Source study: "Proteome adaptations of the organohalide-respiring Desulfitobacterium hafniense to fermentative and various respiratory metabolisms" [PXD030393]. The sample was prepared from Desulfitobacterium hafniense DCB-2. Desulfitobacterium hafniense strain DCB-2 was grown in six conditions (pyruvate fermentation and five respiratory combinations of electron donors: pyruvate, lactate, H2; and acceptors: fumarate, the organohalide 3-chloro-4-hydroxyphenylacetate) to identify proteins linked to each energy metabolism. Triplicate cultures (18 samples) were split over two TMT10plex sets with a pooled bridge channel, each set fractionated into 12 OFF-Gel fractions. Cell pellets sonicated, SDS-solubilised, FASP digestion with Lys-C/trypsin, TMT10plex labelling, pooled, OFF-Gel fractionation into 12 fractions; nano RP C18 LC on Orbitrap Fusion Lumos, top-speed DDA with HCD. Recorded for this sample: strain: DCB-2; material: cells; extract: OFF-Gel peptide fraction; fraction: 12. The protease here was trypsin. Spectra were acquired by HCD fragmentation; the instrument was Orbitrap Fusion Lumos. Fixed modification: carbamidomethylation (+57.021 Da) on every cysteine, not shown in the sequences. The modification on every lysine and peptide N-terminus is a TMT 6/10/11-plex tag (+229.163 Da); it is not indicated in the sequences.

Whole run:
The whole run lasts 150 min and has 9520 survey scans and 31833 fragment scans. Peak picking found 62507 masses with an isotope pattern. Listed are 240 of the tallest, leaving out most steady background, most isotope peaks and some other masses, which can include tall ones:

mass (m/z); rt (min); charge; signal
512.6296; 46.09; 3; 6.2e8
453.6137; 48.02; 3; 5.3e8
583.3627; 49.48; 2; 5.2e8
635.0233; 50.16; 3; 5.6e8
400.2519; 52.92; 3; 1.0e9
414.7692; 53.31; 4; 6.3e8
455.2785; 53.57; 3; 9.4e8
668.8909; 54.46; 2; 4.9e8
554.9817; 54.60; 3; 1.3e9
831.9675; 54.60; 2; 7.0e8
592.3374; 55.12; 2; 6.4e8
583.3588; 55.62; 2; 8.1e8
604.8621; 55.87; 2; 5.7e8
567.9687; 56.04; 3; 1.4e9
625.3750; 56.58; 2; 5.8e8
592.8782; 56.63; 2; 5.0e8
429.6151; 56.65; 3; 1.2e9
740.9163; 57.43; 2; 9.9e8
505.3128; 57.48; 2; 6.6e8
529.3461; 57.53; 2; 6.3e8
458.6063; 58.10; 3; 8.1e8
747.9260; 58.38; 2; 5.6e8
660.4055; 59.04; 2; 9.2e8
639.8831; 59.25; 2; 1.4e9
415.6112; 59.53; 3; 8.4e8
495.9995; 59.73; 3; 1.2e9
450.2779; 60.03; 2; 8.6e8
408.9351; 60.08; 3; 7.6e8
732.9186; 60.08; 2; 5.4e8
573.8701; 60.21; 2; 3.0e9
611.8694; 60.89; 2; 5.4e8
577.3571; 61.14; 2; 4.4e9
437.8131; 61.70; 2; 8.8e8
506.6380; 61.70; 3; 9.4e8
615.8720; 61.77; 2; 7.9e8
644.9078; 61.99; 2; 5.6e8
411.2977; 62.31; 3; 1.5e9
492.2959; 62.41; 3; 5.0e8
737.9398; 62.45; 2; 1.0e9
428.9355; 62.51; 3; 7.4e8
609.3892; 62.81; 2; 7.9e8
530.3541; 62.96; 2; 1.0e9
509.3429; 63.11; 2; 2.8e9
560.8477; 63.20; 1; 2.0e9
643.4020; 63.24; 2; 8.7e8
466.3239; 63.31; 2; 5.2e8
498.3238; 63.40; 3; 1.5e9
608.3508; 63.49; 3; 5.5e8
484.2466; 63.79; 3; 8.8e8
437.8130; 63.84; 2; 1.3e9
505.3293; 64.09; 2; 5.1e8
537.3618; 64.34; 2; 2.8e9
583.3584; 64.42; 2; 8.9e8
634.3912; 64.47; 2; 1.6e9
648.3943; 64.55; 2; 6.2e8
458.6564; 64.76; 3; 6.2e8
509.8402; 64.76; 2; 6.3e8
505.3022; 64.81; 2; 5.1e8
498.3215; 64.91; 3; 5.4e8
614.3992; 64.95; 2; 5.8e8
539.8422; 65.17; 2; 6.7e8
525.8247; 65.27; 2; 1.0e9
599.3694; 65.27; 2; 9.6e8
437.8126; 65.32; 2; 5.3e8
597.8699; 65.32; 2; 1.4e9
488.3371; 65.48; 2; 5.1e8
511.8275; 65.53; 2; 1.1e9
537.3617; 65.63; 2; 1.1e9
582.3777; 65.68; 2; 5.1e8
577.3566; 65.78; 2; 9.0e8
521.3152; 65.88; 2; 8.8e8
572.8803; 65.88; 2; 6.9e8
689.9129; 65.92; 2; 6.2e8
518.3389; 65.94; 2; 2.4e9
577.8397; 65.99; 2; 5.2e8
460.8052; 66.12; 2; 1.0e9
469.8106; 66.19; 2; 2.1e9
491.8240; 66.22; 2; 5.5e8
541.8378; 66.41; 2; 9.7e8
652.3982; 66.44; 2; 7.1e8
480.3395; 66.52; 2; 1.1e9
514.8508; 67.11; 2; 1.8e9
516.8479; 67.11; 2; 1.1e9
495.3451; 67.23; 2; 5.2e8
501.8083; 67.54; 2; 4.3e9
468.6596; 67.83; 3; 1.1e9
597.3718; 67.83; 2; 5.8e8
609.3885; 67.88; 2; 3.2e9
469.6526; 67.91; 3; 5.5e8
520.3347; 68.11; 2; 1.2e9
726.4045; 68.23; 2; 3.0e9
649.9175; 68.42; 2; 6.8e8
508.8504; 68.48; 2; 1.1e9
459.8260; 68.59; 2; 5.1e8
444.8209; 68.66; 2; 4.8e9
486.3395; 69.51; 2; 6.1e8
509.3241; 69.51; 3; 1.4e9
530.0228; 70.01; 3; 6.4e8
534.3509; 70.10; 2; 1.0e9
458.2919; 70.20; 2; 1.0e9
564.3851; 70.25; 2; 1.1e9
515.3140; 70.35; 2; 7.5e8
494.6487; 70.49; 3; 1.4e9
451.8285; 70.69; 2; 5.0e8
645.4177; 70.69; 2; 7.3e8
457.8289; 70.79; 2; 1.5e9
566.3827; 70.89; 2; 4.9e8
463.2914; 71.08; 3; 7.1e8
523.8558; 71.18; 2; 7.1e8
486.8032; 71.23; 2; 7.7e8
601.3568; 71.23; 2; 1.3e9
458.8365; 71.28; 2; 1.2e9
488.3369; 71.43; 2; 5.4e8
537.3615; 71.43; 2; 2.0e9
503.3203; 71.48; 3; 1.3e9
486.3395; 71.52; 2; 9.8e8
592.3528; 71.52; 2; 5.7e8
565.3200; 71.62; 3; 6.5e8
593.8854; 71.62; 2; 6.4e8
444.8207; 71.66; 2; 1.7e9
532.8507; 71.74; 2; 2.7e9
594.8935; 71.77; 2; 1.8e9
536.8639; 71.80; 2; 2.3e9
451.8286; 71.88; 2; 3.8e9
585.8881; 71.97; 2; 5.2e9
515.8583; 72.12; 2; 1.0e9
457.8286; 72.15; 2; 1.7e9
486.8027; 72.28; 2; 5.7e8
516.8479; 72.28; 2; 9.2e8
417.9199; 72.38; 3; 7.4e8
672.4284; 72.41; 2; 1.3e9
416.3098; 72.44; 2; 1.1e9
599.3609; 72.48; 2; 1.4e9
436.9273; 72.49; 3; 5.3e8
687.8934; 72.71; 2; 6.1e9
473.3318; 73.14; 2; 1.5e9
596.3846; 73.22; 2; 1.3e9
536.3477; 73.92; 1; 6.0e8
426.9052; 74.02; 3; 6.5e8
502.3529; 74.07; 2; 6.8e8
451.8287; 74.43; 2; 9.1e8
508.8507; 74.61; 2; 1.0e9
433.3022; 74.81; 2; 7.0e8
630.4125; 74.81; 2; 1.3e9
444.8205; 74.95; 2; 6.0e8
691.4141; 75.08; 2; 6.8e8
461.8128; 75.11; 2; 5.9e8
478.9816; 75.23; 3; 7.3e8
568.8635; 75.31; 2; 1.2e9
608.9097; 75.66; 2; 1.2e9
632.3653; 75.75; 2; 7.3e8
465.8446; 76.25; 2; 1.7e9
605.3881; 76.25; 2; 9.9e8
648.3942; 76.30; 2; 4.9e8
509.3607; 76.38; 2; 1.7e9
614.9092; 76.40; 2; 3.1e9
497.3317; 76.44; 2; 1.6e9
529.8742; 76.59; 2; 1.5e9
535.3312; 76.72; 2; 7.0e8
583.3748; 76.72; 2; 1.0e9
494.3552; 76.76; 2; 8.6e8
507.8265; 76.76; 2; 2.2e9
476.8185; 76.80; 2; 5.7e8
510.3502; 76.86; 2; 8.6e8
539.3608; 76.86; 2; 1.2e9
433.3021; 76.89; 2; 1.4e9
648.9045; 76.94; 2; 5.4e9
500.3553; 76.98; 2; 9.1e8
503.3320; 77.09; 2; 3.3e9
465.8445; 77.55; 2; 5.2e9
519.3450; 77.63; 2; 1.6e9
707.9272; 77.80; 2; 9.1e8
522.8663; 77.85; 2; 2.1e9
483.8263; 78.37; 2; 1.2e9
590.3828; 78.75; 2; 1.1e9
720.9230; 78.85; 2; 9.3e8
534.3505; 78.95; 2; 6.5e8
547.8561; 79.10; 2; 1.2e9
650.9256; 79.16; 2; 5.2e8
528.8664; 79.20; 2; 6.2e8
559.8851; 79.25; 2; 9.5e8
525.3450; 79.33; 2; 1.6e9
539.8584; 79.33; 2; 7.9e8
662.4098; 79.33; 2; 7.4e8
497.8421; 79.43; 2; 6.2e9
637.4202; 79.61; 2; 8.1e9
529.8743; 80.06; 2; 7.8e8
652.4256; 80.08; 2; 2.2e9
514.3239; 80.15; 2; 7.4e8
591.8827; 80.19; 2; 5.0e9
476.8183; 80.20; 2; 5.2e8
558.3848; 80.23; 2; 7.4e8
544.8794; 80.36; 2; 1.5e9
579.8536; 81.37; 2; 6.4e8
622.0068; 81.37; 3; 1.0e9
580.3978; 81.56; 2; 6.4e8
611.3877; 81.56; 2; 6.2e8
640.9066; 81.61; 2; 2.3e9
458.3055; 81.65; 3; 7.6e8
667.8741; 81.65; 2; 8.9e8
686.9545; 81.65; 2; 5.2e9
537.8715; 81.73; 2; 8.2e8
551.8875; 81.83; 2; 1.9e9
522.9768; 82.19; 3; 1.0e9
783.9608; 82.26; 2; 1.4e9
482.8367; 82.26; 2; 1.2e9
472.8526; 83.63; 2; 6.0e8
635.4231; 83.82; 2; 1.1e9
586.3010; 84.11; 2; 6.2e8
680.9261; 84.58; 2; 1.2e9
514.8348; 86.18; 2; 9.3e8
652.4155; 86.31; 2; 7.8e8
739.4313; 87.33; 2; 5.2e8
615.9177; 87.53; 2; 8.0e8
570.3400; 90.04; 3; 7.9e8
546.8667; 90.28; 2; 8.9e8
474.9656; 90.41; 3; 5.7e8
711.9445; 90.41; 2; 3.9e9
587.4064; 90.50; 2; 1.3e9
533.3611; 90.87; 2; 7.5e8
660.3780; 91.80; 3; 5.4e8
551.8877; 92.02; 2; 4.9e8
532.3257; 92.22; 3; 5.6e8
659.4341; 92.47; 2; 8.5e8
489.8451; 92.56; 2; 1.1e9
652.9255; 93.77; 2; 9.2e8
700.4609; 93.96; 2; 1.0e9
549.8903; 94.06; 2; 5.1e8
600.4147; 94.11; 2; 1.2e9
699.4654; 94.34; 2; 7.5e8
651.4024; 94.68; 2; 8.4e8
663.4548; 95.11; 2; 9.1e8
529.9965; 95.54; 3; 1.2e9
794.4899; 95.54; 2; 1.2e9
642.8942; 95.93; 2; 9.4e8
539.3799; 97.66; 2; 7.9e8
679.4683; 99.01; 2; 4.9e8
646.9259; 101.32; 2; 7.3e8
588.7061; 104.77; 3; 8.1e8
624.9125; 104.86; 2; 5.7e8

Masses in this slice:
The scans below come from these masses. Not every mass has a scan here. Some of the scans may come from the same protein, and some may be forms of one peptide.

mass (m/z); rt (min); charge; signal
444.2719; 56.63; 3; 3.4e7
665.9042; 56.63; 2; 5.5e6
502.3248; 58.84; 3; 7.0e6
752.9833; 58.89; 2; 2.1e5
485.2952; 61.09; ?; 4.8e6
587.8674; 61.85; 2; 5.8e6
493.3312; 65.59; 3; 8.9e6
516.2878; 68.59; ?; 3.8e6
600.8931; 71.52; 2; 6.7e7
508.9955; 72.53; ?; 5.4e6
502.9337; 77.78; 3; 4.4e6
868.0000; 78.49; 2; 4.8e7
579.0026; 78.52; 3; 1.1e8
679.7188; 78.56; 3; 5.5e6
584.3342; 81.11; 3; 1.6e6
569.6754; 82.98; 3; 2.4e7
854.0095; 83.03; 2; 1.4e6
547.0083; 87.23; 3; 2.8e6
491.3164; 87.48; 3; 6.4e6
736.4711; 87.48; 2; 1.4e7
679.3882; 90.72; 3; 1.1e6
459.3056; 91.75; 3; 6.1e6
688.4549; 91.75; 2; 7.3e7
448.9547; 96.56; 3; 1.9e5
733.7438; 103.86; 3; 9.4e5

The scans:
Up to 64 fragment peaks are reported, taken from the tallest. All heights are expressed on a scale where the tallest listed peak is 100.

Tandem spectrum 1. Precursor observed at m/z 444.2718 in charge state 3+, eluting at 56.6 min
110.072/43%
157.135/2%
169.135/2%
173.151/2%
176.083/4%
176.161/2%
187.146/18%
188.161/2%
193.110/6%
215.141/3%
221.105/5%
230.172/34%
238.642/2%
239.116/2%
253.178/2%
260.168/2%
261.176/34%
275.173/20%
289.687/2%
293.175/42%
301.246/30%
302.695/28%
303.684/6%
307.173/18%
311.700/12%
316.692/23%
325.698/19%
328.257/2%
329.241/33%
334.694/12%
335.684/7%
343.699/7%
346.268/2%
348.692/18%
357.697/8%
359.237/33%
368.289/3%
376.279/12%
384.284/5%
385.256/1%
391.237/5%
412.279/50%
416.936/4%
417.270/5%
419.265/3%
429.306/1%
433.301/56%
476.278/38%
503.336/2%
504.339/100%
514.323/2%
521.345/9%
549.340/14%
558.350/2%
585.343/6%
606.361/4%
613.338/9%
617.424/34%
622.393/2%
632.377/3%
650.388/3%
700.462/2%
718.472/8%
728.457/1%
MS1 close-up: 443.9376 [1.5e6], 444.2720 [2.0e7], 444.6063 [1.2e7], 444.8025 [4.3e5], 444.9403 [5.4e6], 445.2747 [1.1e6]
Possible sequences:
  VM[Oxidation]HTLAGK: 0.99
Annotated peaks: 110.072 (immonium H), 187.146 (internal TL-CO), 215.141 (internal TL), 221.105 (internal HT-H2O), 230.172 (tag ion), 239.116 (internal HT), 301.246 (a1), 307.173 (b3++), 329.241 (b1), 348.692 (b4-H2O++), 357.697 (b4++), 376.279 (y1), 412.279 (b2-CH4SO), 419.265 (y6-H2O++), 433.301 (y2), 476.278 (b2), 504.339 (y3), 549.340 (b3-CH4SO), 585.343 (a3), 613.338 (b3), 617.424 (y4), 650.388 (b4-CH4SO), 700.462 (y5-H2O), 718.472 (y5)

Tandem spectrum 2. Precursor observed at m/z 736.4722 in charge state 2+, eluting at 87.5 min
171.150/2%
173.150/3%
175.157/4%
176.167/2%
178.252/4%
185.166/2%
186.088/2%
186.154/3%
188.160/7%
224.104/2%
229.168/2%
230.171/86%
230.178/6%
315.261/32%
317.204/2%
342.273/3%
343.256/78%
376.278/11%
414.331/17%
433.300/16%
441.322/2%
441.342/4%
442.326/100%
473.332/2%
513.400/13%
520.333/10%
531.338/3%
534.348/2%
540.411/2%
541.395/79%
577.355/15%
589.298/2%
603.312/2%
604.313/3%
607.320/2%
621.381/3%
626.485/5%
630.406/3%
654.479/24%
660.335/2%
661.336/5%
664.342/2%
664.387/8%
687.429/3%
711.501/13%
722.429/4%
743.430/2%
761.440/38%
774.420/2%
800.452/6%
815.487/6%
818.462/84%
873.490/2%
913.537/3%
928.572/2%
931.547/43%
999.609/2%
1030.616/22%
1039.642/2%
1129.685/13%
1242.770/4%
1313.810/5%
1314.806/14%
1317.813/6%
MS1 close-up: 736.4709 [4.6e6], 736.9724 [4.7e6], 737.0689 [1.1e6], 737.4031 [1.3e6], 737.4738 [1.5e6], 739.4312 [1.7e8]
Possible sequences:
  LVVIGPSGSGK: 0.99
Annotated peaks: 230.171 (tag ion), 315.261 (a1), 343.256 (b1), 376.278 (y1), 414.331 (a2), 433.300 (y2), 442.326 (b2), 513.400 (a3), 520.333 (y3), 541.395 (b3), 577.355 (y4), 626.485 (a4), 654.479 (b4), 664.387 (y5), 711.501 (b5), 743.430 (y6-H2O), 761.440 (y6), 800.452 (y7-H2O), 818.462 (y7), 913.537 (y8-H2O), 931.547 (y8), 1030.616 (y9), 1039.642 (b9), 1129.685 (y10)

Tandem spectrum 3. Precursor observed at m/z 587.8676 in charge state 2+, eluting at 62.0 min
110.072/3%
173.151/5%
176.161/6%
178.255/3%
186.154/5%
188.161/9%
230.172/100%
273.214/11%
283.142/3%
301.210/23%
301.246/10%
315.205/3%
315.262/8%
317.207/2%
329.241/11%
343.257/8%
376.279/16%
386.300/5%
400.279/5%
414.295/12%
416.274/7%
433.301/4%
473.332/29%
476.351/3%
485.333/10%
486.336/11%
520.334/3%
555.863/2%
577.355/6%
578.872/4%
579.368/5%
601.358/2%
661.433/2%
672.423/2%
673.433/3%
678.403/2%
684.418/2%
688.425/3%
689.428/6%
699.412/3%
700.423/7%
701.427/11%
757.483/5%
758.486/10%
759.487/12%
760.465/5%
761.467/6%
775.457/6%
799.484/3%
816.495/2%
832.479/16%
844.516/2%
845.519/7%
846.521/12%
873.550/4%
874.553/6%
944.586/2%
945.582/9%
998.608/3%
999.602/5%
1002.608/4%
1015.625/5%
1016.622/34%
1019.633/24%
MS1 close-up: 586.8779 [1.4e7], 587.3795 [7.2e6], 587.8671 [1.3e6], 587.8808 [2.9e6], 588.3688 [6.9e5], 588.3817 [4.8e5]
Possible sequences:
  LGPTGSGK: 0.85
Annotated peaks: 230.172 (tag ion), 315.262 (a1), 343.257 (b1), 376.279 (y1), 400.279 (b2), 416.274 (y2-NH3), 433.301 (y2), 520.334 (y3), 577.355 (y4), 678.403 (y5), 775.457 (y6), 832.479 (y7)

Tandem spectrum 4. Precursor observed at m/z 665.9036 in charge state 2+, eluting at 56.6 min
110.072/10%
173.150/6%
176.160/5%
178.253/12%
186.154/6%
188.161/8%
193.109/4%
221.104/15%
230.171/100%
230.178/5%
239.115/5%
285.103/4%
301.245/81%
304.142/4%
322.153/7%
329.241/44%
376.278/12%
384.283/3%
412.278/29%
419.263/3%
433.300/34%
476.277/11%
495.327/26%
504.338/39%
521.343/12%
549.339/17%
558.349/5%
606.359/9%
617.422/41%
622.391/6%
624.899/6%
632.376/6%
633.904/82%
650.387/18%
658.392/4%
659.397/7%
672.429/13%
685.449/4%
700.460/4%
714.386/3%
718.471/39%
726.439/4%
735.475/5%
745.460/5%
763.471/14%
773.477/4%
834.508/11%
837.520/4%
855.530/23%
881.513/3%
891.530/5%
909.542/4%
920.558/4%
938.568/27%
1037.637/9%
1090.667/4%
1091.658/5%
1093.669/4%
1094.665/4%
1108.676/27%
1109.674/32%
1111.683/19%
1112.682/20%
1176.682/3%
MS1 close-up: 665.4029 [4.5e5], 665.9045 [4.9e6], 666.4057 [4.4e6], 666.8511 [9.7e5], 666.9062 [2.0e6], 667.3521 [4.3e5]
Same neutral mass as scan 1, in a different charge state and at about the same time. Shared peaks include that scan's b1, b2, y1, y2, y3, y4 and y5.
Possible sequences:
  VM[Oxidation]HTLAGK: 0.99
Annotated peaks: 110.072 (immonium H), 230.171 (tag ion), 301.245 (a1), 329.241 (b1), 376.278 (y1), 412.278 (b2-CH4SO), 419.263 (y6-H2O++), 433.300 (y2), 476.277 (b2), 504.338 (y3), 549.339 (b3-CH4SO), 617.422 (y4), 633.904 (prec-CH4SO++), 650.387 (b4-CH4SO), 700.460 (y5-H2O), 714.386 (b4), 718.471 (y5), 763.471 (b5-CH4SO), 834.508 (b6-CH4SO), 837.520 (y6-H2O), 855.530 (y6), 891.530 (b7-CH4SO), 938.568 (y7-CH4SO)

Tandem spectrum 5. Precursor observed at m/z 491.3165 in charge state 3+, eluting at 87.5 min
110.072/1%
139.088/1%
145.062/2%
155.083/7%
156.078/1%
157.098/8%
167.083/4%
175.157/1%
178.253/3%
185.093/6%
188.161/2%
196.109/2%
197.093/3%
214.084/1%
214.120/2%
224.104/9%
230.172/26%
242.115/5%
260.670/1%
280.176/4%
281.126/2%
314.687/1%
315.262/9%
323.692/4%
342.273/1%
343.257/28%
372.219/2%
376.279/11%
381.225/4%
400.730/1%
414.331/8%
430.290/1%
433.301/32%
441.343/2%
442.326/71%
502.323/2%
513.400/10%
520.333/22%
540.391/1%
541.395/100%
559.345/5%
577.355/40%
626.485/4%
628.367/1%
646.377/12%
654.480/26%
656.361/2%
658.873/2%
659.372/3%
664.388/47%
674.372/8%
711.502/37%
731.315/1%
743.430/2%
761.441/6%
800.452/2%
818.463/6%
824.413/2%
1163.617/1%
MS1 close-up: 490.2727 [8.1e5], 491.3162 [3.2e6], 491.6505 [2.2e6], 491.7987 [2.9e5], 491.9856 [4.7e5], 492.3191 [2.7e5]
The same neutral mass as scan 2, at another charge and at about the same time. Recurring here: scan 2's b5, y1, y2, y3, y4, y5, y6 and y7.
Possible sequences:
  LVVIGPSGSGK: 0.99
Annotated peaks: 145.062 (internal SG), 155.083 (internal GP), 157.098 (internal PS-CO), 167.083 (internal PS-H2O), 185.093 (internal PS), 224.104 (internal GPS-H2O), 230.172 (tag ion), 242.115 (internal GPS), 260.670 (y3++), 280.176 (y4-H2O++), 315.262 (a1), 323.692 (y5-H2O++), 343.257 (b1), 372.219 (y6-H2O++), 376.279 (y1), 381.225 (y6++), 400.730 (y7-H2O++), 414.331 (a2), 433.301 (y2), 442.326 (b2), 502.323 (y3-H2O), 513.400 (a3), 520.333 (y3), 541.395 (b3), 559.345 (y4-H2O), 577.355 (y4), 626.485 (a4), 646.377 (y5-H2O), 654.480 (b4), 664.388 (y5), 711.502 (b5), 743.430 (y6-H2O), 761.441 (y6), 800.452 (y7-H2O), 818.463 (y7)

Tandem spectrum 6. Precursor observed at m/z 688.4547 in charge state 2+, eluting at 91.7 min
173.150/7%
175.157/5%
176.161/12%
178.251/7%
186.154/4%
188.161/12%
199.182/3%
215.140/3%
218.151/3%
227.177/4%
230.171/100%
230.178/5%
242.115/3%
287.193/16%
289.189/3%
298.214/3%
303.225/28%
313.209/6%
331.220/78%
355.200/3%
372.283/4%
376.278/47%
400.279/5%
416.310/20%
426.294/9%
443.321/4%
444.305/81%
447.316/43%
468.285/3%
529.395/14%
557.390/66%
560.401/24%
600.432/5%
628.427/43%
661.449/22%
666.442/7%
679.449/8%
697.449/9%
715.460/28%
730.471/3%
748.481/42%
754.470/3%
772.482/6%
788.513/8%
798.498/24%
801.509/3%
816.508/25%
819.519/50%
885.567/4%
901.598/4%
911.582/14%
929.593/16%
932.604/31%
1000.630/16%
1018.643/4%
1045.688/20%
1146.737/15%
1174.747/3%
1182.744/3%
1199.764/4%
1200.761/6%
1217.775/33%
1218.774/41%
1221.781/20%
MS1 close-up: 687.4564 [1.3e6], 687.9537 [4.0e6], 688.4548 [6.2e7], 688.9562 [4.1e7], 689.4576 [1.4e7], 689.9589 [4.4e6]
Possible sequences:
  TLLASTLAK: 0.99
Annotated peaks: 199.182 (internal LL-CO), 215.140 (internal TL), 227.177 (internal LL), 230.171 (tag ion), 298.214 (internal LLA), 303.225 (a1), 331.220 (b1), 376.278 (y1), 416.310 (a2), 426.294 (b2-H2O), 444.305 (b2), 447.316 (y2), 529.395 (a3), 557.390 (b3), 560.401 (y3), 600.432 (a4), 628.427 (b4), 661.449 (y4), 679.449 (prec-H2O++), 697.449 (b5-H2O), 715.460 (b5), 730.471 (y5-H2O), 748.481 (y5), 788.513 (a6), 798.498 (b6-H2O), 801.509 (y6-H2O), 816.508 (b6), 819.519 (y6), 901.598 (a7), 911.582 (b7-H2O), 929.593 (b7), 932.604 (y7), 1000.630 (b8), 1045.688 (y8)

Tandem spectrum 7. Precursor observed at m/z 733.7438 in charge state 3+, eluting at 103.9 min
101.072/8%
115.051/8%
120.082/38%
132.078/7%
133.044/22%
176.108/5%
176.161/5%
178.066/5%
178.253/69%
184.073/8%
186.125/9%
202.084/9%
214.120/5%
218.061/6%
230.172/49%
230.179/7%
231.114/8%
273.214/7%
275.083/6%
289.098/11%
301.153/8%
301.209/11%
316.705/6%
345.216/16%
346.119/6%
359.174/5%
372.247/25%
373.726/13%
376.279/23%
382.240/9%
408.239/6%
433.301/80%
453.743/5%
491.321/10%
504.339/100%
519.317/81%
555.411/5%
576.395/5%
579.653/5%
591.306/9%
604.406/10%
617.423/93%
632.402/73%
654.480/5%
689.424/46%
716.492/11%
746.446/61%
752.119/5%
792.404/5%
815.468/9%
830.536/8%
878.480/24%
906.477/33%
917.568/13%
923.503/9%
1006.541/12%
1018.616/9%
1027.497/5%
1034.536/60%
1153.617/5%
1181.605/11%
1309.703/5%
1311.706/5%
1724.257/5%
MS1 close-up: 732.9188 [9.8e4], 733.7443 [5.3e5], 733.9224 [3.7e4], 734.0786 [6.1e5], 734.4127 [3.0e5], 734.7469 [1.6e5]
Possible sequences:
  AAFIGGCQFTSNVLAGK: 0.99
Annotated peaks: 101.072 (immonium Q), 115.051 (internal GG), 120.082 (immonium F), 133.044 (immonium C(cam)), 184.073 (internal SN-H2O), 186.125 (internal NV-CO), 202.084 (internal SN), 214.120 (internal NV), 218.061 (internal GC), 230.172 (tag ion), 273.214 (a1), 275.083 (internal GGC), 289.098 (internal CQ), 301.153 (internal SNV), 301.209 (b1), 346.119 (internal GCQ), 372.247 (b2), 376.279 (y1), 433.301 (y2), 491.321 (a3), 504.339 (y3), 519.317 (b3), 604.406 (a4), 617.423 (y4), 632.402 (b4), 689.424 (b5), 716.492 (y5), 746.446 (b6), 830.536 (y6), 878.480 (a7), 906.477 (b7), 917.568 (y7), 1006.541 (a8), 1018.616 (y8), 1034.536 (b8), 1153.617 (a9), 1181.605 (b9)

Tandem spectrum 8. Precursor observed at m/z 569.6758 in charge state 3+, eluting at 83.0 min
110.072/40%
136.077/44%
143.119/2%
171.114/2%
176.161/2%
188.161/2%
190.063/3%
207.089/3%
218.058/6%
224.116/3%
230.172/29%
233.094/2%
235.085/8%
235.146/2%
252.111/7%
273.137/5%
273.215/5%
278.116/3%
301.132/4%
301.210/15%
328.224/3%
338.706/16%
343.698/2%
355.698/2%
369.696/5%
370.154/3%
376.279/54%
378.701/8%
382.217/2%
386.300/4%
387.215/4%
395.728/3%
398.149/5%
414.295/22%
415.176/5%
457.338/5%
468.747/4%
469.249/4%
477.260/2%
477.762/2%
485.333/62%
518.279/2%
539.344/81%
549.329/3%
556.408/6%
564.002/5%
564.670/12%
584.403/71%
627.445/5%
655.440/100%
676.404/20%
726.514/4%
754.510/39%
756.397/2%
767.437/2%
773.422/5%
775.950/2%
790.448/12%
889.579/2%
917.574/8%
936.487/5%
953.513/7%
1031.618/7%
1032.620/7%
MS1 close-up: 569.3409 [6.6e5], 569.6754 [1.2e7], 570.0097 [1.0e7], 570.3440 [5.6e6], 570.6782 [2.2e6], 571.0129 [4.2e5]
Possible sequences:
  ALAVAVYNHYK: 0.99
Annotated peaks: 110.072 (immonium H), 136.077 (immonium Y), 143.119 (internal AV-CO), 171.114 (internal AV), 224.116 (internal NH-CO), 230.172 (tag ion), 252.111 (internal NH), 273.137 (internal HY-CO), 273.215 (a1), 278.116 (internal YN), 301.132 (internal HY), 301.210 (b1), 338.706 (y3++), 376.279 (y1), 386.300 (a2), 387.215 (y4-NH3++), 395.728 (y4++), 414.295 (b2), 415.176 (internal YNH), 457.338 (a3), 468.747 (y5-NH3++), 469.249 (y5-NH3++ M+1), 477.260 (y5++), 477.762 (y5++ M+1), 485.333 (b3), 518.279 (y6-NH3++), 539.344 (y2), 556.408 (a4), 564.002 (prec-NH3+++), 584.403 (b4), 627.445 (a5), 655.440 (b5), 676.404 (y3), 726.514 (a6), 754.510 (b6), 773.422 (y4-NH3), 790.448 (y4), 889.579 (a7), 917.574 (b7), 936.487 (y5-NH3), 953.513 (y5), 1031.618 (b8), 1032.620 (b8 M+1)

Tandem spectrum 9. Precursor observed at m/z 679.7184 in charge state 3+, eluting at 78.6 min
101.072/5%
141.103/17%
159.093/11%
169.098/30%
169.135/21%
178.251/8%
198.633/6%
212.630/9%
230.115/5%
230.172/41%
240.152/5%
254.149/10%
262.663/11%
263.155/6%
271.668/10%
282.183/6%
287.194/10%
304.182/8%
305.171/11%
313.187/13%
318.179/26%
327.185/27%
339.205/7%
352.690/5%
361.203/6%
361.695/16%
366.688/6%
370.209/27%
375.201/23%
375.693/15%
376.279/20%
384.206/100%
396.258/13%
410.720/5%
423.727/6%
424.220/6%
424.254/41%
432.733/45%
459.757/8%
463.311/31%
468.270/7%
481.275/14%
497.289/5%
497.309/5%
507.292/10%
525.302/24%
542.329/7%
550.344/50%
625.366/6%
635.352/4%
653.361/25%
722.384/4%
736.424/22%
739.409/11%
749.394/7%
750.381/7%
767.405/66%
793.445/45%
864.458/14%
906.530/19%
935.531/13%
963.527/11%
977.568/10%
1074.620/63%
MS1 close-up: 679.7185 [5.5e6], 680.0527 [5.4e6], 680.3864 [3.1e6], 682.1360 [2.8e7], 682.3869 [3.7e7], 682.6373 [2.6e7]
Possible sequences:
  GHTQNPVPALGWSSK: 0.99
Annotated peaks: 101.072 (immonium Q), 141.103 (internal PA-CO), 159.093 (immonium W), 169.098 (internal PA), 212.630 (b2++), 230.115 (internal TQ), 230.172 (tag ion), 254.149 (b3-H2O++), 263.155 (b3++), 282.183 (internal PAL), 287.194 (b1), 318.179 (b4-H2O++), 327.185 (b4++), 339.205 (internal PALG), 375.201 (b5-H2O++), 375.693 (b5-NH3++), 376.279 (y1), 384.206 (b5++), 396.258 (a2), 423.727 (b6-H2O++), 424.220 (b6-NH3++), 424.254 (b2), 432.733 (b6++), 463.311 (y2), 497.309 (a3), 507.292 (b3-H2O), 525.302 (b3), 550.344 (y3), 625.366 (a4), 635.352 (b4-H2O), 653.361 (b4), 736.424 (y4), 739.409 (a5), 749.394 (b5-H2O), 750.381 (b5-NH3), 767.405 (b5), 793.445 (y5), 864.458 (b6), 906.530 (y6), 935.531 (a7), 963.527 (b7), 977.568 (y7), 1074.620 (y8)

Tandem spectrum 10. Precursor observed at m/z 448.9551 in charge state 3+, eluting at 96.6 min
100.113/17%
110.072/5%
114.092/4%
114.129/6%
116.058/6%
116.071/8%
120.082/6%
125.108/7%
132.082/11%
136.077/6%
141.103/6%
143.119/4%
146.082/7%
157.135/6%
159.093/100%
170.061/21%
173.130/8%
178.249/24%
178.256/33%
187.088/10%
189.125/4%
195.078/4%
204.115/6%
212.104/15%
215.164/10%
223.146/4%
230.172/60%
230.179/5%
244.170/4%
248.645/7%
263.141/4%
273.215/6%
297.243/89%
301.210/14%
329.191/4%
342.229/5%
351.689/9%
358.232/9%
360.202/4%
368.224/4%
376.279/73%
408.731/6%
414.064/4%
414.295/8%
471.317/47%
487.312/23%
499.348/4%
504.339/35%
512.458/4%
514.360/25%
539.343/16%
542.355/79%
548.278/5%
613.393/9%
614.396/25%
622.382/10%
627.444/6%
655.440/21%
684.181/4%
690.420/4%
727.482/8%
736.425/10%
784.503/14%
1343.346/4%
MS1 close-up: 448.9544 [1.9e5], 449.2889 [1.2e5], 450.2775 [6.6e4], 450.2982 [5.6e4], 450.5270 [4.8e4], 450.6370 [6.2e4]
Possible sequences:
  ALGALWQK: 0.99
Annotated peaks: 159.093 (immonium W), 230.172 (tag ion), 273.215 (a1), 301.210 (b1), 376.279 (y1), 414.295 (b2), 471.317 (b3), 487.312 (y2-NH3), 504.339 (y2), 514.360 (a4), 542.355 (b4), 627.444 (a5), 655.440 (b5), 690.420 (y3)

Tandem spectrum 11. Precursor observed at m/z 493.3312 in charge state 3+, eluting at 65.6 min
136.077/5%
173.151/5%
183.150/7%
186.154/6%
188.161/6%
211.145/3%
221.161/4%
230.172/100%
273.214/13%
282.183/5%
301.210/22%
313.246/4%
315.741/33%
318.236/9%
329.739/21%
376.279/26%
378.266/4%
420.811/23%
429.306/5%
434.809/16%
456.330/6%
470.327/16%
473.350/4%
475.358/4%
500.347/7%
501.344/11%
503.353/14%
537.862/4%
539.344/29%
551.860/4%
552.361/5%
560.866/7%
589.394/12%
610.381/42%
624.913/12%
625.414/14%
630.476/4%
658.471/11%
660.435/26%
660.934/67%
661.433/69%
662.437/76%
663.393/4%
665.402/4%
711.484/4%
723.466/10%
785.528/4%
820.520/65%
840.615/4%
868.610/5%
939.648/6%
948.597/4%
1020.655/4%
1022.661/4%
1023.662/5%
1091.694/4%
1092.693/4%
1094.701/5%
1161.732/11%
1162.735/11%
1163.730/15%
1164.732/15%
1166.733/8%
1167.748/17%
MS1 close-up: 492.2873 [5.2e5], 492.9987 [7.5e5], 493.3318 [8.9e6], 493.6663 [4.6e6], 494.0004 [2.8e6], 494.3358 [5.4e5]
Possible sequences:
  AKPIAYK: 0.99
Annotated peaks: 136.077 (immonium Y), 230.172 (tag ion), 273.214 (a1), 282.183 (internal PIA), 301.210 (b1), 329.739 (b2++), 376.279 (y1), 378.266 (b3++), 434.809 (b4++), 470.327 (b5++), 539.344 (y2), 551.860 (b6++), 552.361 (b6++ M+1), 589.394 (y6++), 610.381 (y3), 630.476 (a2), 658.471 (b2), 723.466 (y4), 820.520 (y5), 840.615 (a4), 868.610 (b4), 939.648 (b5)

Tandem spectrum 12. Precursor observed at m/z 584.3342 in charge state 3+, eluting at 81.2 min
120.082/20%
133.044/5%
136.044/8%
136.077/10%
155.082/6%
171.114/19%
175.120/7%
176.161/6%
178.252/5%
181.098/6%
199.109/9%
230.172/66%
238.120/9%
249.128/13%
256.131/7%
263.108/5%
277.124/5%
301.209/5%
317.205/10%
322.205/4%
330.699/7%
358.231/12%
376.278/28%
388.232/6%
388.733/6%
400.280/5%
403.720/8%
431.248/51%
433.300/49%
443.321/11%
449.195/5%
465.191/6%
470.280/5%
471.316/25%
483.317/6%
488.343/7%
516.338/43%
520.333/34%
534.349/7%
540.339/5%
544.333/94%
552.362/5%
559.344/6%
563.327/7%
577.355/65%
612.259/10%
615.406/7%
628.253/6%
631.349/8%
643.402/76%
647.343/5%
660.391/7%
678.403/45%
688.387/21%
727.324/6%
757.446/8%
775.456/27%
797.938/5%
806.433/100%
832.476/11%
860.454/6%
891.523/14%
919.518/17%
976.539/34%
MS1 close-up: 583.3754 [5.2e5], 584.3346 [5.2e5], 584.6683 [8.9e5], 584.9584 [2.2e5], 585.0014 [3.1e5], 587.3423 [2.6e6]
Relative to scan 3, the neutral mass is about 576.26 Da heavier. The peaks in common include scan 3's y1, y2, y3, y4, y5, y6 and y7. Shifted by that mass: scan 3's b1 to 919.518 (b6 here), b2 to 976.539 (b7 here).
Possible sequences:
  SNIVM[Dioxidation]LGPTGSGK: 0.90
Annotated peaks: 155.082 (internal GP), 171.114 (internal LG), 181.098 (internal PT-H2O), 199.109 (internal PT), 230.172 (tag ion), 238.120 (internal GPT-H2O), 249.128 (internal M[Dioxidation]L-CO), 256.131 (internal GPT), 263.108 (internal VM[Dioxidation]), 277.124 (internal M[Dioxidation]L), 317.205 (b1), 330.699 (y5-H2O++), 376.278 (y1), 388.232 (y6++), 431.248 (b2), 433.300 (y2), 516.338 (a3), 520.333 (y3), 544.333 (b3), 559.344 (y4-H2O), 577.355 (y4), 615.406 (a4), 643.402 (b4), 660.391 (y5-H2O), 678.403 (y5), 757.446 (y6-H2O), 775.456 (y6), 806.433 (b5), 832.476 (y7), 891.523 (a6), 919.518 (b6), 976.539 (b7)

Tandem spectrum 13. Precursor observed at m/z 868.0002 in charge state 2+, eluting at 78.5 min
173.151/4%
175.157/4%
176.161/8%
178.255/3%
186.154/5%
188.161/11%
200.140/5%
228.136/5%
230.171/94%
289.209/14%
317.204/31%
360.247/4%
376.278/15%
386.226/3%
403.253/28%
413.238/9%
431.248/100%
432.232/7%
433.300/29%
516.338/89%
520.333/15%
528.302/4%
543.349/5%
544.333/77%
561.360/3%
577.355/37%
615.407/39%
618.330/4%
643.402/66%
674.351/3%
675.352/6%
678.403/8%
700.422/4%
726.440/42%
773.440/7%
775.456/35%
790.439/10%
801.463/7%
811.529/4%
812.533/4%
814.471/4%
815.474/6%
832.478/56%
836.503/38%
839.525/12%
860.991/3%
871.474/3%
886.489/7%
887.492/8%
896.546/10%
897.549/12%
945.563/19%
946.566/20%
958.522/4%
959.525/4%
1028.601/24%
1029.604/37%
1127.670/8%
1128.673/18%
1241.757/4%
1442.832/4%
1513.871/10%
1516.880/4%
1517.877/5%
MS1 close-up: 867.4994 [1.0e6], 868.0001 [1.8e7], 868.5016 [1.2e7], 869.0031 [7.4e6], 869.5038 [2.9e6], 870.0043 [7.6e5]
Compared with scan 12, this peptide measures about 15.99 Da lighter. Shared peaks include scan 12's b4, y1, y2, y3, y4, y5, y6 and y7. Shifted by that mass: scan 12's b5 to 790.439.
Possible sequences:
  SNIVM[Oxidation]LGPTGSGK: 0.99
Annotated peaks: 200.140 (internal NI-CO), 228.136 (internal NI), 230.171 (tag ion), 289.209 (a1), 317.204 (b1), 376.278 (y1), 403.253 (a2), 413.238 (b2-H2O), 431.248 (b2), 433.300 (y2), 516.338 (a3), 520.333 (y3), 544.333 (b3), 577.355 (y4), 615.407 (a4), 643.402 (b4), 678.403 (y5), 726.440 (b5-CH4SO), 775.456 (y6), 790.439 (b5), 814.471 (y7-H2O), 832.478 (y7), 839.525 (b6-CH4SO), 886.489 (b6-NH3), 887.492 (b6-NH3 M+1), 896.546 (b7-CH4SO), 945.563 (y8), 946.566 (y8 M+1), 1028.601 (y9-CH4SO), 1127.670 (y10-CH4SO)

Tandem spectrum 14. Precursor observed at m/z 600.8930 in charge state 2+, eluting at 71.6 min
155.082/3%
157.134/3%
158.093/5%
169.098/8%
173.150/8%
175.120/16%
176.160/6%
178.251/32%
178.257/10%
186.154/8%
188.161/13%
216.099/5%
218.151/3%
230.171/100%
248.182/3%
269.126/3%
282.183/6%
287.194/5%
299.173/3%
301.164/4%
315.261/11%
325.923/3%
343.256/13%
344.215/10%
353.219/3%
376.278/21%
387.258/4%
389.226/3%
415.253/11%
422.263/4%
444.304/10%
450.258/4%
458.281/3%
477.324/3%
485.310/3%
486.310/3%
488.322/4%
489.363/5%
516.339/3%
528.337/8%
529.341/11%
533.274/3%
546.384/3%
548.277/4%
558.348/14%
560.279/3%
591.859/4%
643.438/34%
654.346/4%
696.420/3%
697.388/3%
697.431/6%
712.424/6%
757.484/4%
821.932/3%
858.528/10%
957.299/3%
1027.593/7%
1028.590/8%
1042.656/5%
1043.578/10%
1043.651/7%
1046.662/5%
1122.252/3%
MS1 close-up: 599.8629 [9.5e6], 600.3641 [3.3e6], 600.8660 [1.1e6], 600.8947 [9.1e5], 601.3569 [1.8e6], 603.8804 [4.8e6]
Possible sequences:
  ITNPGIK: 0.99
Annotated peaks: 230.171 (tag ion), 269.126 (internal NPG), 315.261 (a1), 343.256 (b1), 376.278 (y1), 444.304 (b2), 489.363 (y2), 546.384 (y3), 558.348 (b3), 643.438 (y4), 712.424 (b5), 757.484 (y5), 858.528 (y6)

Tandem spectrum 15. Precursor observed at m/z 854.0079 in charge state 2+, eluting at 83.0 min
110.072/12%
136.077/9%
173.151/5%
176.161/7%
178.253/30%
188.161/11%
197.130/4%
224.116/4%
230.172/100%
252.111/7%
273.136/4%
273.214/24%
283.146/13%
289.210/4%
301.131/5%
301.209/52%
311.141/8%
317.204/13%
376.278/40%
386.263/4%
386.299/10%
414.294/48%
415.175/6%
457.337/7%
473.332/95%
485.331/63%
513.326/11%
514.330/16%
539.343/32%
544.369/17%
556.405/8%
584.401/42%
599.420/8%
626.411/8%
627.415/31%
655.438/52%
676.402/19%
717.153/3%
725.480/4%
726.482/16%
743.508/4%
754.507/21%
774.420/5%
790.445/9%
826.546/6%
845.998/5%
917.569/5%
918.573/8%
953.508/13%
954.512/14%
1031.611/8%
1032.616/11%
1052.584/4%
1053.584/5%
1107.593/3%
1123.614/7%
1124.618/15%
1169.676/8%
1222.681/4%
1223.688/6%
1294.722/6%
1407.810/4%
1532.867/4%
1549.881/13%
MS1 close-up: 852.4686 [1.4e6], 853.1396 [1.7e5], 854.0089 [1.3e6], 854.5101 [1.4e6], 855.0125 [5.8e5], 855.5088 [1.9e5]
Same neutral mass as scan 8, in a different charge state and at about the same time. Shared peaks include that scan's b6, b7, b8, y1, y2, y3, y4 and y5.
Possible sequences:
  ALAVAVYNHYK: 0.99
Annotated peaks: 110.072 (immonium H), 136.077 (immonium Y), 224.116 (internal NH-CO), 230.172 (tag ion), 252.111 (internal NH), 273.136 (internal HY-CO), 273.214 (a1), 301.131 (internal HY), 301.209 (b1), 376.278 (y1), 386.299 (a2), 414.294 (b2), 415.175 (internal YNH), 457.337 (a3), 485.331 (b3), 539.343 (y2), 556.405 (a4), 584.401 (b4), 655.438 (b5), 676.402 (y3), 754.507 (b6), 790.445 (y4), 917.569 (b7), 953.508 (y5), 954.512 (y5 M+1), 1031.611 (b8), 1032.616 (b8 M+1), 1052.584 (y6), 1123.614 (y7), 1222.681 (y8), 1223.688 (y8 M+1)

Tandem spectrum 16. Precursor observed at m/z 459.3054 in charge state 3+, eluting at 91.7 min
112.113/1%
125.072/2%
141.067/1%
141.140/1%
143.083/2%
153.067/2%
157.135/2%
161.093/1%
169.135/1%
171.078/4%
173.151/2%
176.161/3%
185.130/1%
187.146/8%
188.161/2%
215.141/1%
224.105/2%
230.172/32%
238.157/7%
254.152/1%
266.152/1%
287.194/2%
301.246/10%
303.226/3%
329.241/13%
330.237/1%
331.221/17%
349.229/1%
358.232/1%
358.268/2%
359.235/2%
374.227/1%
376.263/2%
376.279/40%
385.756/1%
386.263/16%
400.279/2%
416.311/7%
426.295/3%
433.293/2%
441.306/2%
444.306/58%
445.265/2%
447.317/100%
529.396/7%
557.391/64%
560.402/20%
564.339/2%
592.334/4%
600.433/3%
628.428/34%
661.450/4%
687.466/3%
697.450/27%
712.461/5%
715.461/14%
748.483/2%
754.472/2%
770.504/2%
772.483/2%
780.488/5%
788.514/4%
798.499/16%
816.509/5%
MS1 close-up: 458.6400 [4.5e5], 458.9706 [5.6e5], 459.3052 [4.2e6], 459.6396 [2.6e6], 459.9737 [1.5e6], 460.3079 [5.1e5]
Same neutral mass as scan 6, at another charge and at about the same time. Shared peaks include scan 6's b4, b5, b6, y1, y2, y3, y4 and y5.
Possible sequences:
  TLLASTLAK: 0.99
Annotated peaks: 157.135 (internal LA-CO), 185.130 (internal LA), 187.146 (internal TL-CO), 215.141 (internal TL), 230.172 (tag ion), 303.226 (a1), 331.221 (b1), 358.268 (y1-H2O), 376.279 (y1), 416.311 (a2), 426.295 (b2-H2O), 444.306 (b2), 447.317 (y2), 529.396 (a3), 557.391 (b3), 560.402 (y3), 600.433 (a4), 628.428 (b4), 661.450 (y4), 687.466 (a5), 697.450 (b5-H2O), 715.461 (b5), 748.483 (y5), 788.514 (a6), 798.499 (b6-H2O), 816.509 (b6)

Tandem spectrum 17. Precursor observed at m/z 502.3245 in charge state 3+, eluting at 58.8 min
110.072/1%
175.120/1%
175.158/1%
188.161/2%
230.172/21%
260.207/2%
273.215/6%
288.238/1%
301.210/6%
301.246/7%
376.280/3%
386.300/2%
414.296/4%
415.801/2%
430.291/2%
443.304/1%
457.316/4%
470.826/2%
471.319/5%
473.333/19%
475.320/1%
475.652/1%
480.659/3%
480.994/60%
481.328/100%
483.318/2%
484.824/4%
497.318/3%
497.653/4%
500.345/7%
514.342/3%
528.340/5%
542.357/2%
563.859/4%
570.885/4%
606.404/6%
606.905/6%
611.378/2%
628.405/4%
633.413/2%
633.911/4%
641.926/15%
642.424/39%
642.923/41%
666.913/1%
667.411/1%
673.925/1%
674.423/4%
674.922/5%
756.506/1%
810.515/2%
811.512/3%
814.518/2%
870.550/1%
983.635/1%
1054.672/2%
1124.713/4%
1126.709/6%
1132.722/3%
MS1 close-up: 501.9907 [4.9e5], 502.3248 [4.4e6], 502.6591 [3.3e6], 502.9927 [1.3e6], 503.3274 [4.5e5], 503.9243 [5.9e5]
Possible sequences:
  ALNM[Oxidation]KPK: 0.90
Annotated peaks: 230.172 (tag ion), 273.215 (a1), 301.210 (b1), 376.280 (y1), 386.300 (a2), 414.296 (b2), 415.801 (y3++), 473.333 (y2), 480.994 (prec-CH4SO+++), 481.328 (prec-CH4SO+++ M+1), 500.345 (a3), 528.340 (b3), 611.378 (b4-CH4SO)

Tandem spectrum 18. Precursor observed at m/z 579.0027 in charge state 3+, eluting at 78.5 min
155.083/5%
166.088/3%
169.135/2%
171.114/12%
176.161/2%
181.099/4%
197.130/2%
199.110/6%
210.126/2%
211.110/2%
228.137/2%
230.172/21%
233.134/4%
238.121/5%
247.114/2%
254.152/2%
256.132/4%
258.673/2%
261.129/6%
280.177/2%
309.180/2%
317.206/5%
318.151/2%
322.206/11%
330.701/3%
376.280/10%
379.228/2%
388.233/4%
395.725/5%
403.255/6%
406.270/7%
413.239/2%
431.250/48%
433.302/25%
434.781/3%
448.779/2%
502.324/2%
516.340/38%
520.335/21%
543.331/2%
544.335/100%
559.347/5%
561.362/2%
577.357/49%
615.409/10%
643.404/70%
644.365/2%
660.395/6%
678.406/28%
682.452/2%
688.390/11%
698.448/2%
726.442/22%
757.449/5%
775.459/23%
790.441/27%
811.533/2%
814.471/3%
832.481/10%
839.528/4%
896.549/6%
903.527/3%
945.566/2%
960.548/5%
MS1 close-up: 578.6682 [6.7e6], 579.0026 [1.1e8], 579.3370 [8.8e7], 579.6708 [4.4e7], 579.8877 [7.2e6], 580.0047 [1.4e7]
Same neutral mass as scan 13, at another charge and at about the same time. Recurring here: that scan's y1, y2, y3, y4, y5, y6, y7 and y8.
Possible sequences:
  SNIVM[Oxidation]LGPTGSGK: 0.99
Annotated peaks: 155.083 (internal GP), 171.114 (internal LG), 181.099 (internal PT-H2O), 199.110 (internal PT), 228.137 (internal NI), 230.172 (tag ion), 233.134 (internal M[Oxidation]L-CO), 238.121 (internal GPT-H2O), 247.114 (internal VM[Oxidation]), 256.132 (internal GPT), 261.129 (internal M[Oxidation]L), 280.177 (y4-H2O++), 317.206 (b1), 318.151 (internal M[Oxidation]LG), 330.701 (y5-H2O++), 376.280 (y1), 379.228 (y6-H2O++), 388.233 (y6++), 403.255 (a2), 413.239 (b2-H2O), 431.250 (b2), 433.302 (y2), 502.324 (y3-H2O), 516.340 (a3), 520.335 (y3), 544.335 (b3), 559.347 (y4-H2O), 577.357 (y4), 615.409 (a4), 643.404 (b4), 644.365 (y11-NH3++), 660.395 (y5-H2O), 678.406 (y5), 726.442 (b5-CH4SO), 757.449 (y6-H2O), 775.459 (y6), 790.441 (b5), 814.471 (y7-H2O), 832.481 (y7), 839.528 (b6-CH4SO), 896.549 (b7-CH4SO), 903.527 (b6), 945.566 (y8), 960.548 (b7)

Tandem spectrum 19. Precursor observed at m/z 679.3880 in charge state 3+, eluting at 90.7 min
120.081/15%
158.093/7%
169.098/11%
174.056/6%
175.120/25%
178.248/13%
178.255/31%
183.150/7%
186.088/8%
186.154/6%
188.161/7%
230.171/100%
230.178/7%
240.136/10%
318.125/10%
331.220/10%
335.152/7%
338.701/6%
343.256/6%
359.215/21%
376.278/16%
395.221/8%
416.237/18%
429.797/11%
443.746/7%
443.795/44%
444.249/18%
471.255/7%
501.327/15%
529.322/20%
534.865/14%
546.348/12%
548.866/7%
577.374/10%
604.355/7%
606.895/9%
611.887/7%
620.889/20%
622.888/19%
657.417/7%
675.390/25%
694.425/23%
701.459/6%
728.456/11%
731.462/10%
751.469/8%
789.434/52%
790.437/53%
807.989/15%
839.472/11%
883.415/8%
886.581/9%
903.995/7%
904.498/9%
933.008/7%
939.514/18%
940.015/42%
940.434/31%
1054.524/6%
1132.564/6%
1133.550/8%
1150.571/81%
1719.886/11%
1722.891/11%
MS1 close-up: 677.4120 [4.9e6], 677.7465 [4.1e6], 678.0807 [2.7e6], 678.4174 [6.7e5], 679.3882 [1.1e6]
Possible sequences:
  EGLKPIGSFLNSCR: 0.99
Annotated peaks: 120.081 (immonium F), 158.093 (y1-NH3), 175.120 (y1), 230.171 (tag ion), 318.125 (y2-NH3), 331.220 (a1), 335.152 (y2), 359.215 (b1), 416.237 (b2), 443.795 (b4++), 501.327 (a3), 529.322 (b3), 548.866 (b6++), 577.374 (b7++), 611.887 (b8-H2O++), 620.889 (b8++), 694.425 (b9++), 807.989 (b11++), 839.472 (y13++), 883.415 (y7), 886.581 (b4), 940.434 (y8), 1132.564 (y10-H2O), 1133.550 (y10-NH3), 1150.571 (y10)

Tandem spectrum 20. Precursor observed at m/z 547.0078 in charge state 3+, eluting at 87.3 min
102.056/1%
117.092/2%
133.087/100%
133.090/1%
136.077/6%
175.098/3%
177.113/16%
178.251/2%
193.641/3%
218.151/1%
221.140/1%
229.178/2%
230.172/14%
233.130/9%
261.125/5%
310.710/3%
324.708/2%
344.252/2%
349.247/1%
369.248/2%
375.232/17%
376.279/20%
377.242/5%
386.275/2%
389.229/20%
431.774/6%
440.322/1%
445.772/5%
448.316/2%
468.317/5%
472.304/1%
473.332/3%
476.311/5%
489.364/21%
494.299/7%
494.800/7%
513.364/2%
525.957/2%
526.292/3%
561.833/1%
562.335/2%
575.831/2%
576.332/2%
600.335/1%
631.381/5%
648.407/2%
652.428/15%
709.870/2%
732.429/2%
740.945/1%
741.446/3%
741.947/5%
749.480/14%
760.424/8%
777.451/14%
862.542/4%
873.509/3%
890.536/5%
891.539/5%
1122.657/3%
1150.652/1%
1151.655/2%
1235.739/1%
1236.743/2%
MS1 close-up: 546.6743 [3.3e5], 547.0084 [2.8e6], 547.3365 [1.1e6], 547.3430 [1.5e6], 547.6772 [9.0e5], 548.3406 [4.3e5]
Possible sequences:
  RVYELPYLK: 0.99
Annotated peaks: 102.056 (immonium E), 136.077 (immonium Y), 193.641 (b1++), 230.172 (tag ion), 324.708 (b3++), 376.279 (y1), 386.275 (b1), 389.229 (b4++), 445.772 (b5++), 468.317 (b2-NH3), 489.364 (y2), 494.299 (b6++), 494.800 (b6++ M+1), 575.831 (b7++), 576.332 (b7++ M+1), 631.381 (b3-NH3), 648.407 (b3), 652.428 (y3), 749.480 (y4), 760.424 (b4-NH3), 777.451 (b4), 862.542 (a5), 873.509 (b5-NH3), 890.536 (b5), 891.539 (b5 M+1), 1122.657 (a7), 1150.652 (b7), 1151.655 (b7 M+1), 1235.739 (y8-H2O)

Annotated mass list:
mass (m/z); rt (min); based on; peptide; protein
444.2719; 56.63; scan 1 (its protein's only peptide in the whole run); VM[Oxidation]HTLAGK; glmU (rests on one peptide)
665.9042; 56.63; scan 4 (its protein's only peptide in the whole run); VM[Oxidation]HTLAGK; glmU (rests on one peptide)
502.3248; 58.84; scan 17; ALNM[Oxidation]KPK; ABC transporter related (B8FZM8)
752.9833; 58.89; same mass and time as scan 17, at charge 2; ALNM[Oxidation]KPK; ABC transporter related (B8FZM8)
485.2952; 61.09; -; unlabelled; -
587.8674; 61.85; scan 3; LGPTGSGK; clpX
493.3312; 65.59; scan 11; AKPIAYK; FAD dependent oxidoreductase (B8G1B5)
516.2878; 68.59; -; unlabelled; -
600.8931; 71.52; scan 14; ITNPGIK; Nicotinate phosphoribosyltransferase (B8FWX4)
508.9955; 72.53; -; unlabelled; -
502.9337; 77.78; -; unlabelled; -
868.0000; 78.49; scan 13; SNIVM[Oxidation]LGPTGSGK; clpX
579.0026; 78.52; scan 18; SNIVM[Oxidation]LGPTGSGK; clpX
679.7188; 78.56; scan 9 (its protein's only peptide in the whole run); GHTQNPVPALGWSSK; Metalloenzyme domain protein (B8G0M7) (rests on one peptide)
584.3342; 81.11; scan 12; SNIVM[Dioxidation]LGPTGSGK; clpX
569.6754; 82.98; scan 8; ALAVAVYNHYK; clpX
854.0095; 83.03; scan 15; ALAVAVYNHYK; clpX
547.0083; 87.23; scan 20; RVYELPYLK; Nicotinate phosphoribosyltransferase (B8FWX4)
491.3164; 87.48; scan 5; LVVIGPSGSGK; ABC transporter related (B8FZM8)
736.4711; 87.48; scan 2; LVVIGPSGSGK; ABC transporter related (B8FZM8)
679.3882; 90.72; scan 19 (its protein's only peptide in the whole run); EGLKPIGSFLNSCR; Uncharacterized protein (B8G1H5) (rests on one peptide)
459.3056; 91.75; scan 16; TLLASTLAK; clpX
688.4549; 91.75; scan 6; TLLASTLAK; clpX
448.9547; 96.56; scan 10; ALGALWQK; FAD dependent oxidoreductase (B8G1B5)
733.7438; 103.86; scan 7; AAFIGGCQFTSNVLAGK; Nicotinate phosphoribosyltransferase (B8FWX4)

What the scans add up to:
- Scans 2, 5 and 17: 2 peptides of ABC transporter related (Dhaf_1042, B8FZM8). These scans cover residues 30-40 and 150-156 of its 241 residues.
- Scans 3, 6, 8, 12, 13, 15, 16 and 18: 4 peptides of ATP-dependent Clp protease ATP-binding subunit ClpX (clpX, B8FVI0). These scans cover residues 84-94 and 110-131 of its 421 residues.
- Scans 7, 14 and 20: 3 peptides of Nicotinate phosphoribosyltransferase (Dhaf_0797, B8FWX4). These scans cover residues 171-187, 352-358 and 418-426 of its 485 residues.
- Scans 10 and 11: 2 peptides of FAD dependent oxidoreductase (Dhaf_3145, B8G1B5). These scans cover residues 50-57 and 105-111 of its 769 residues.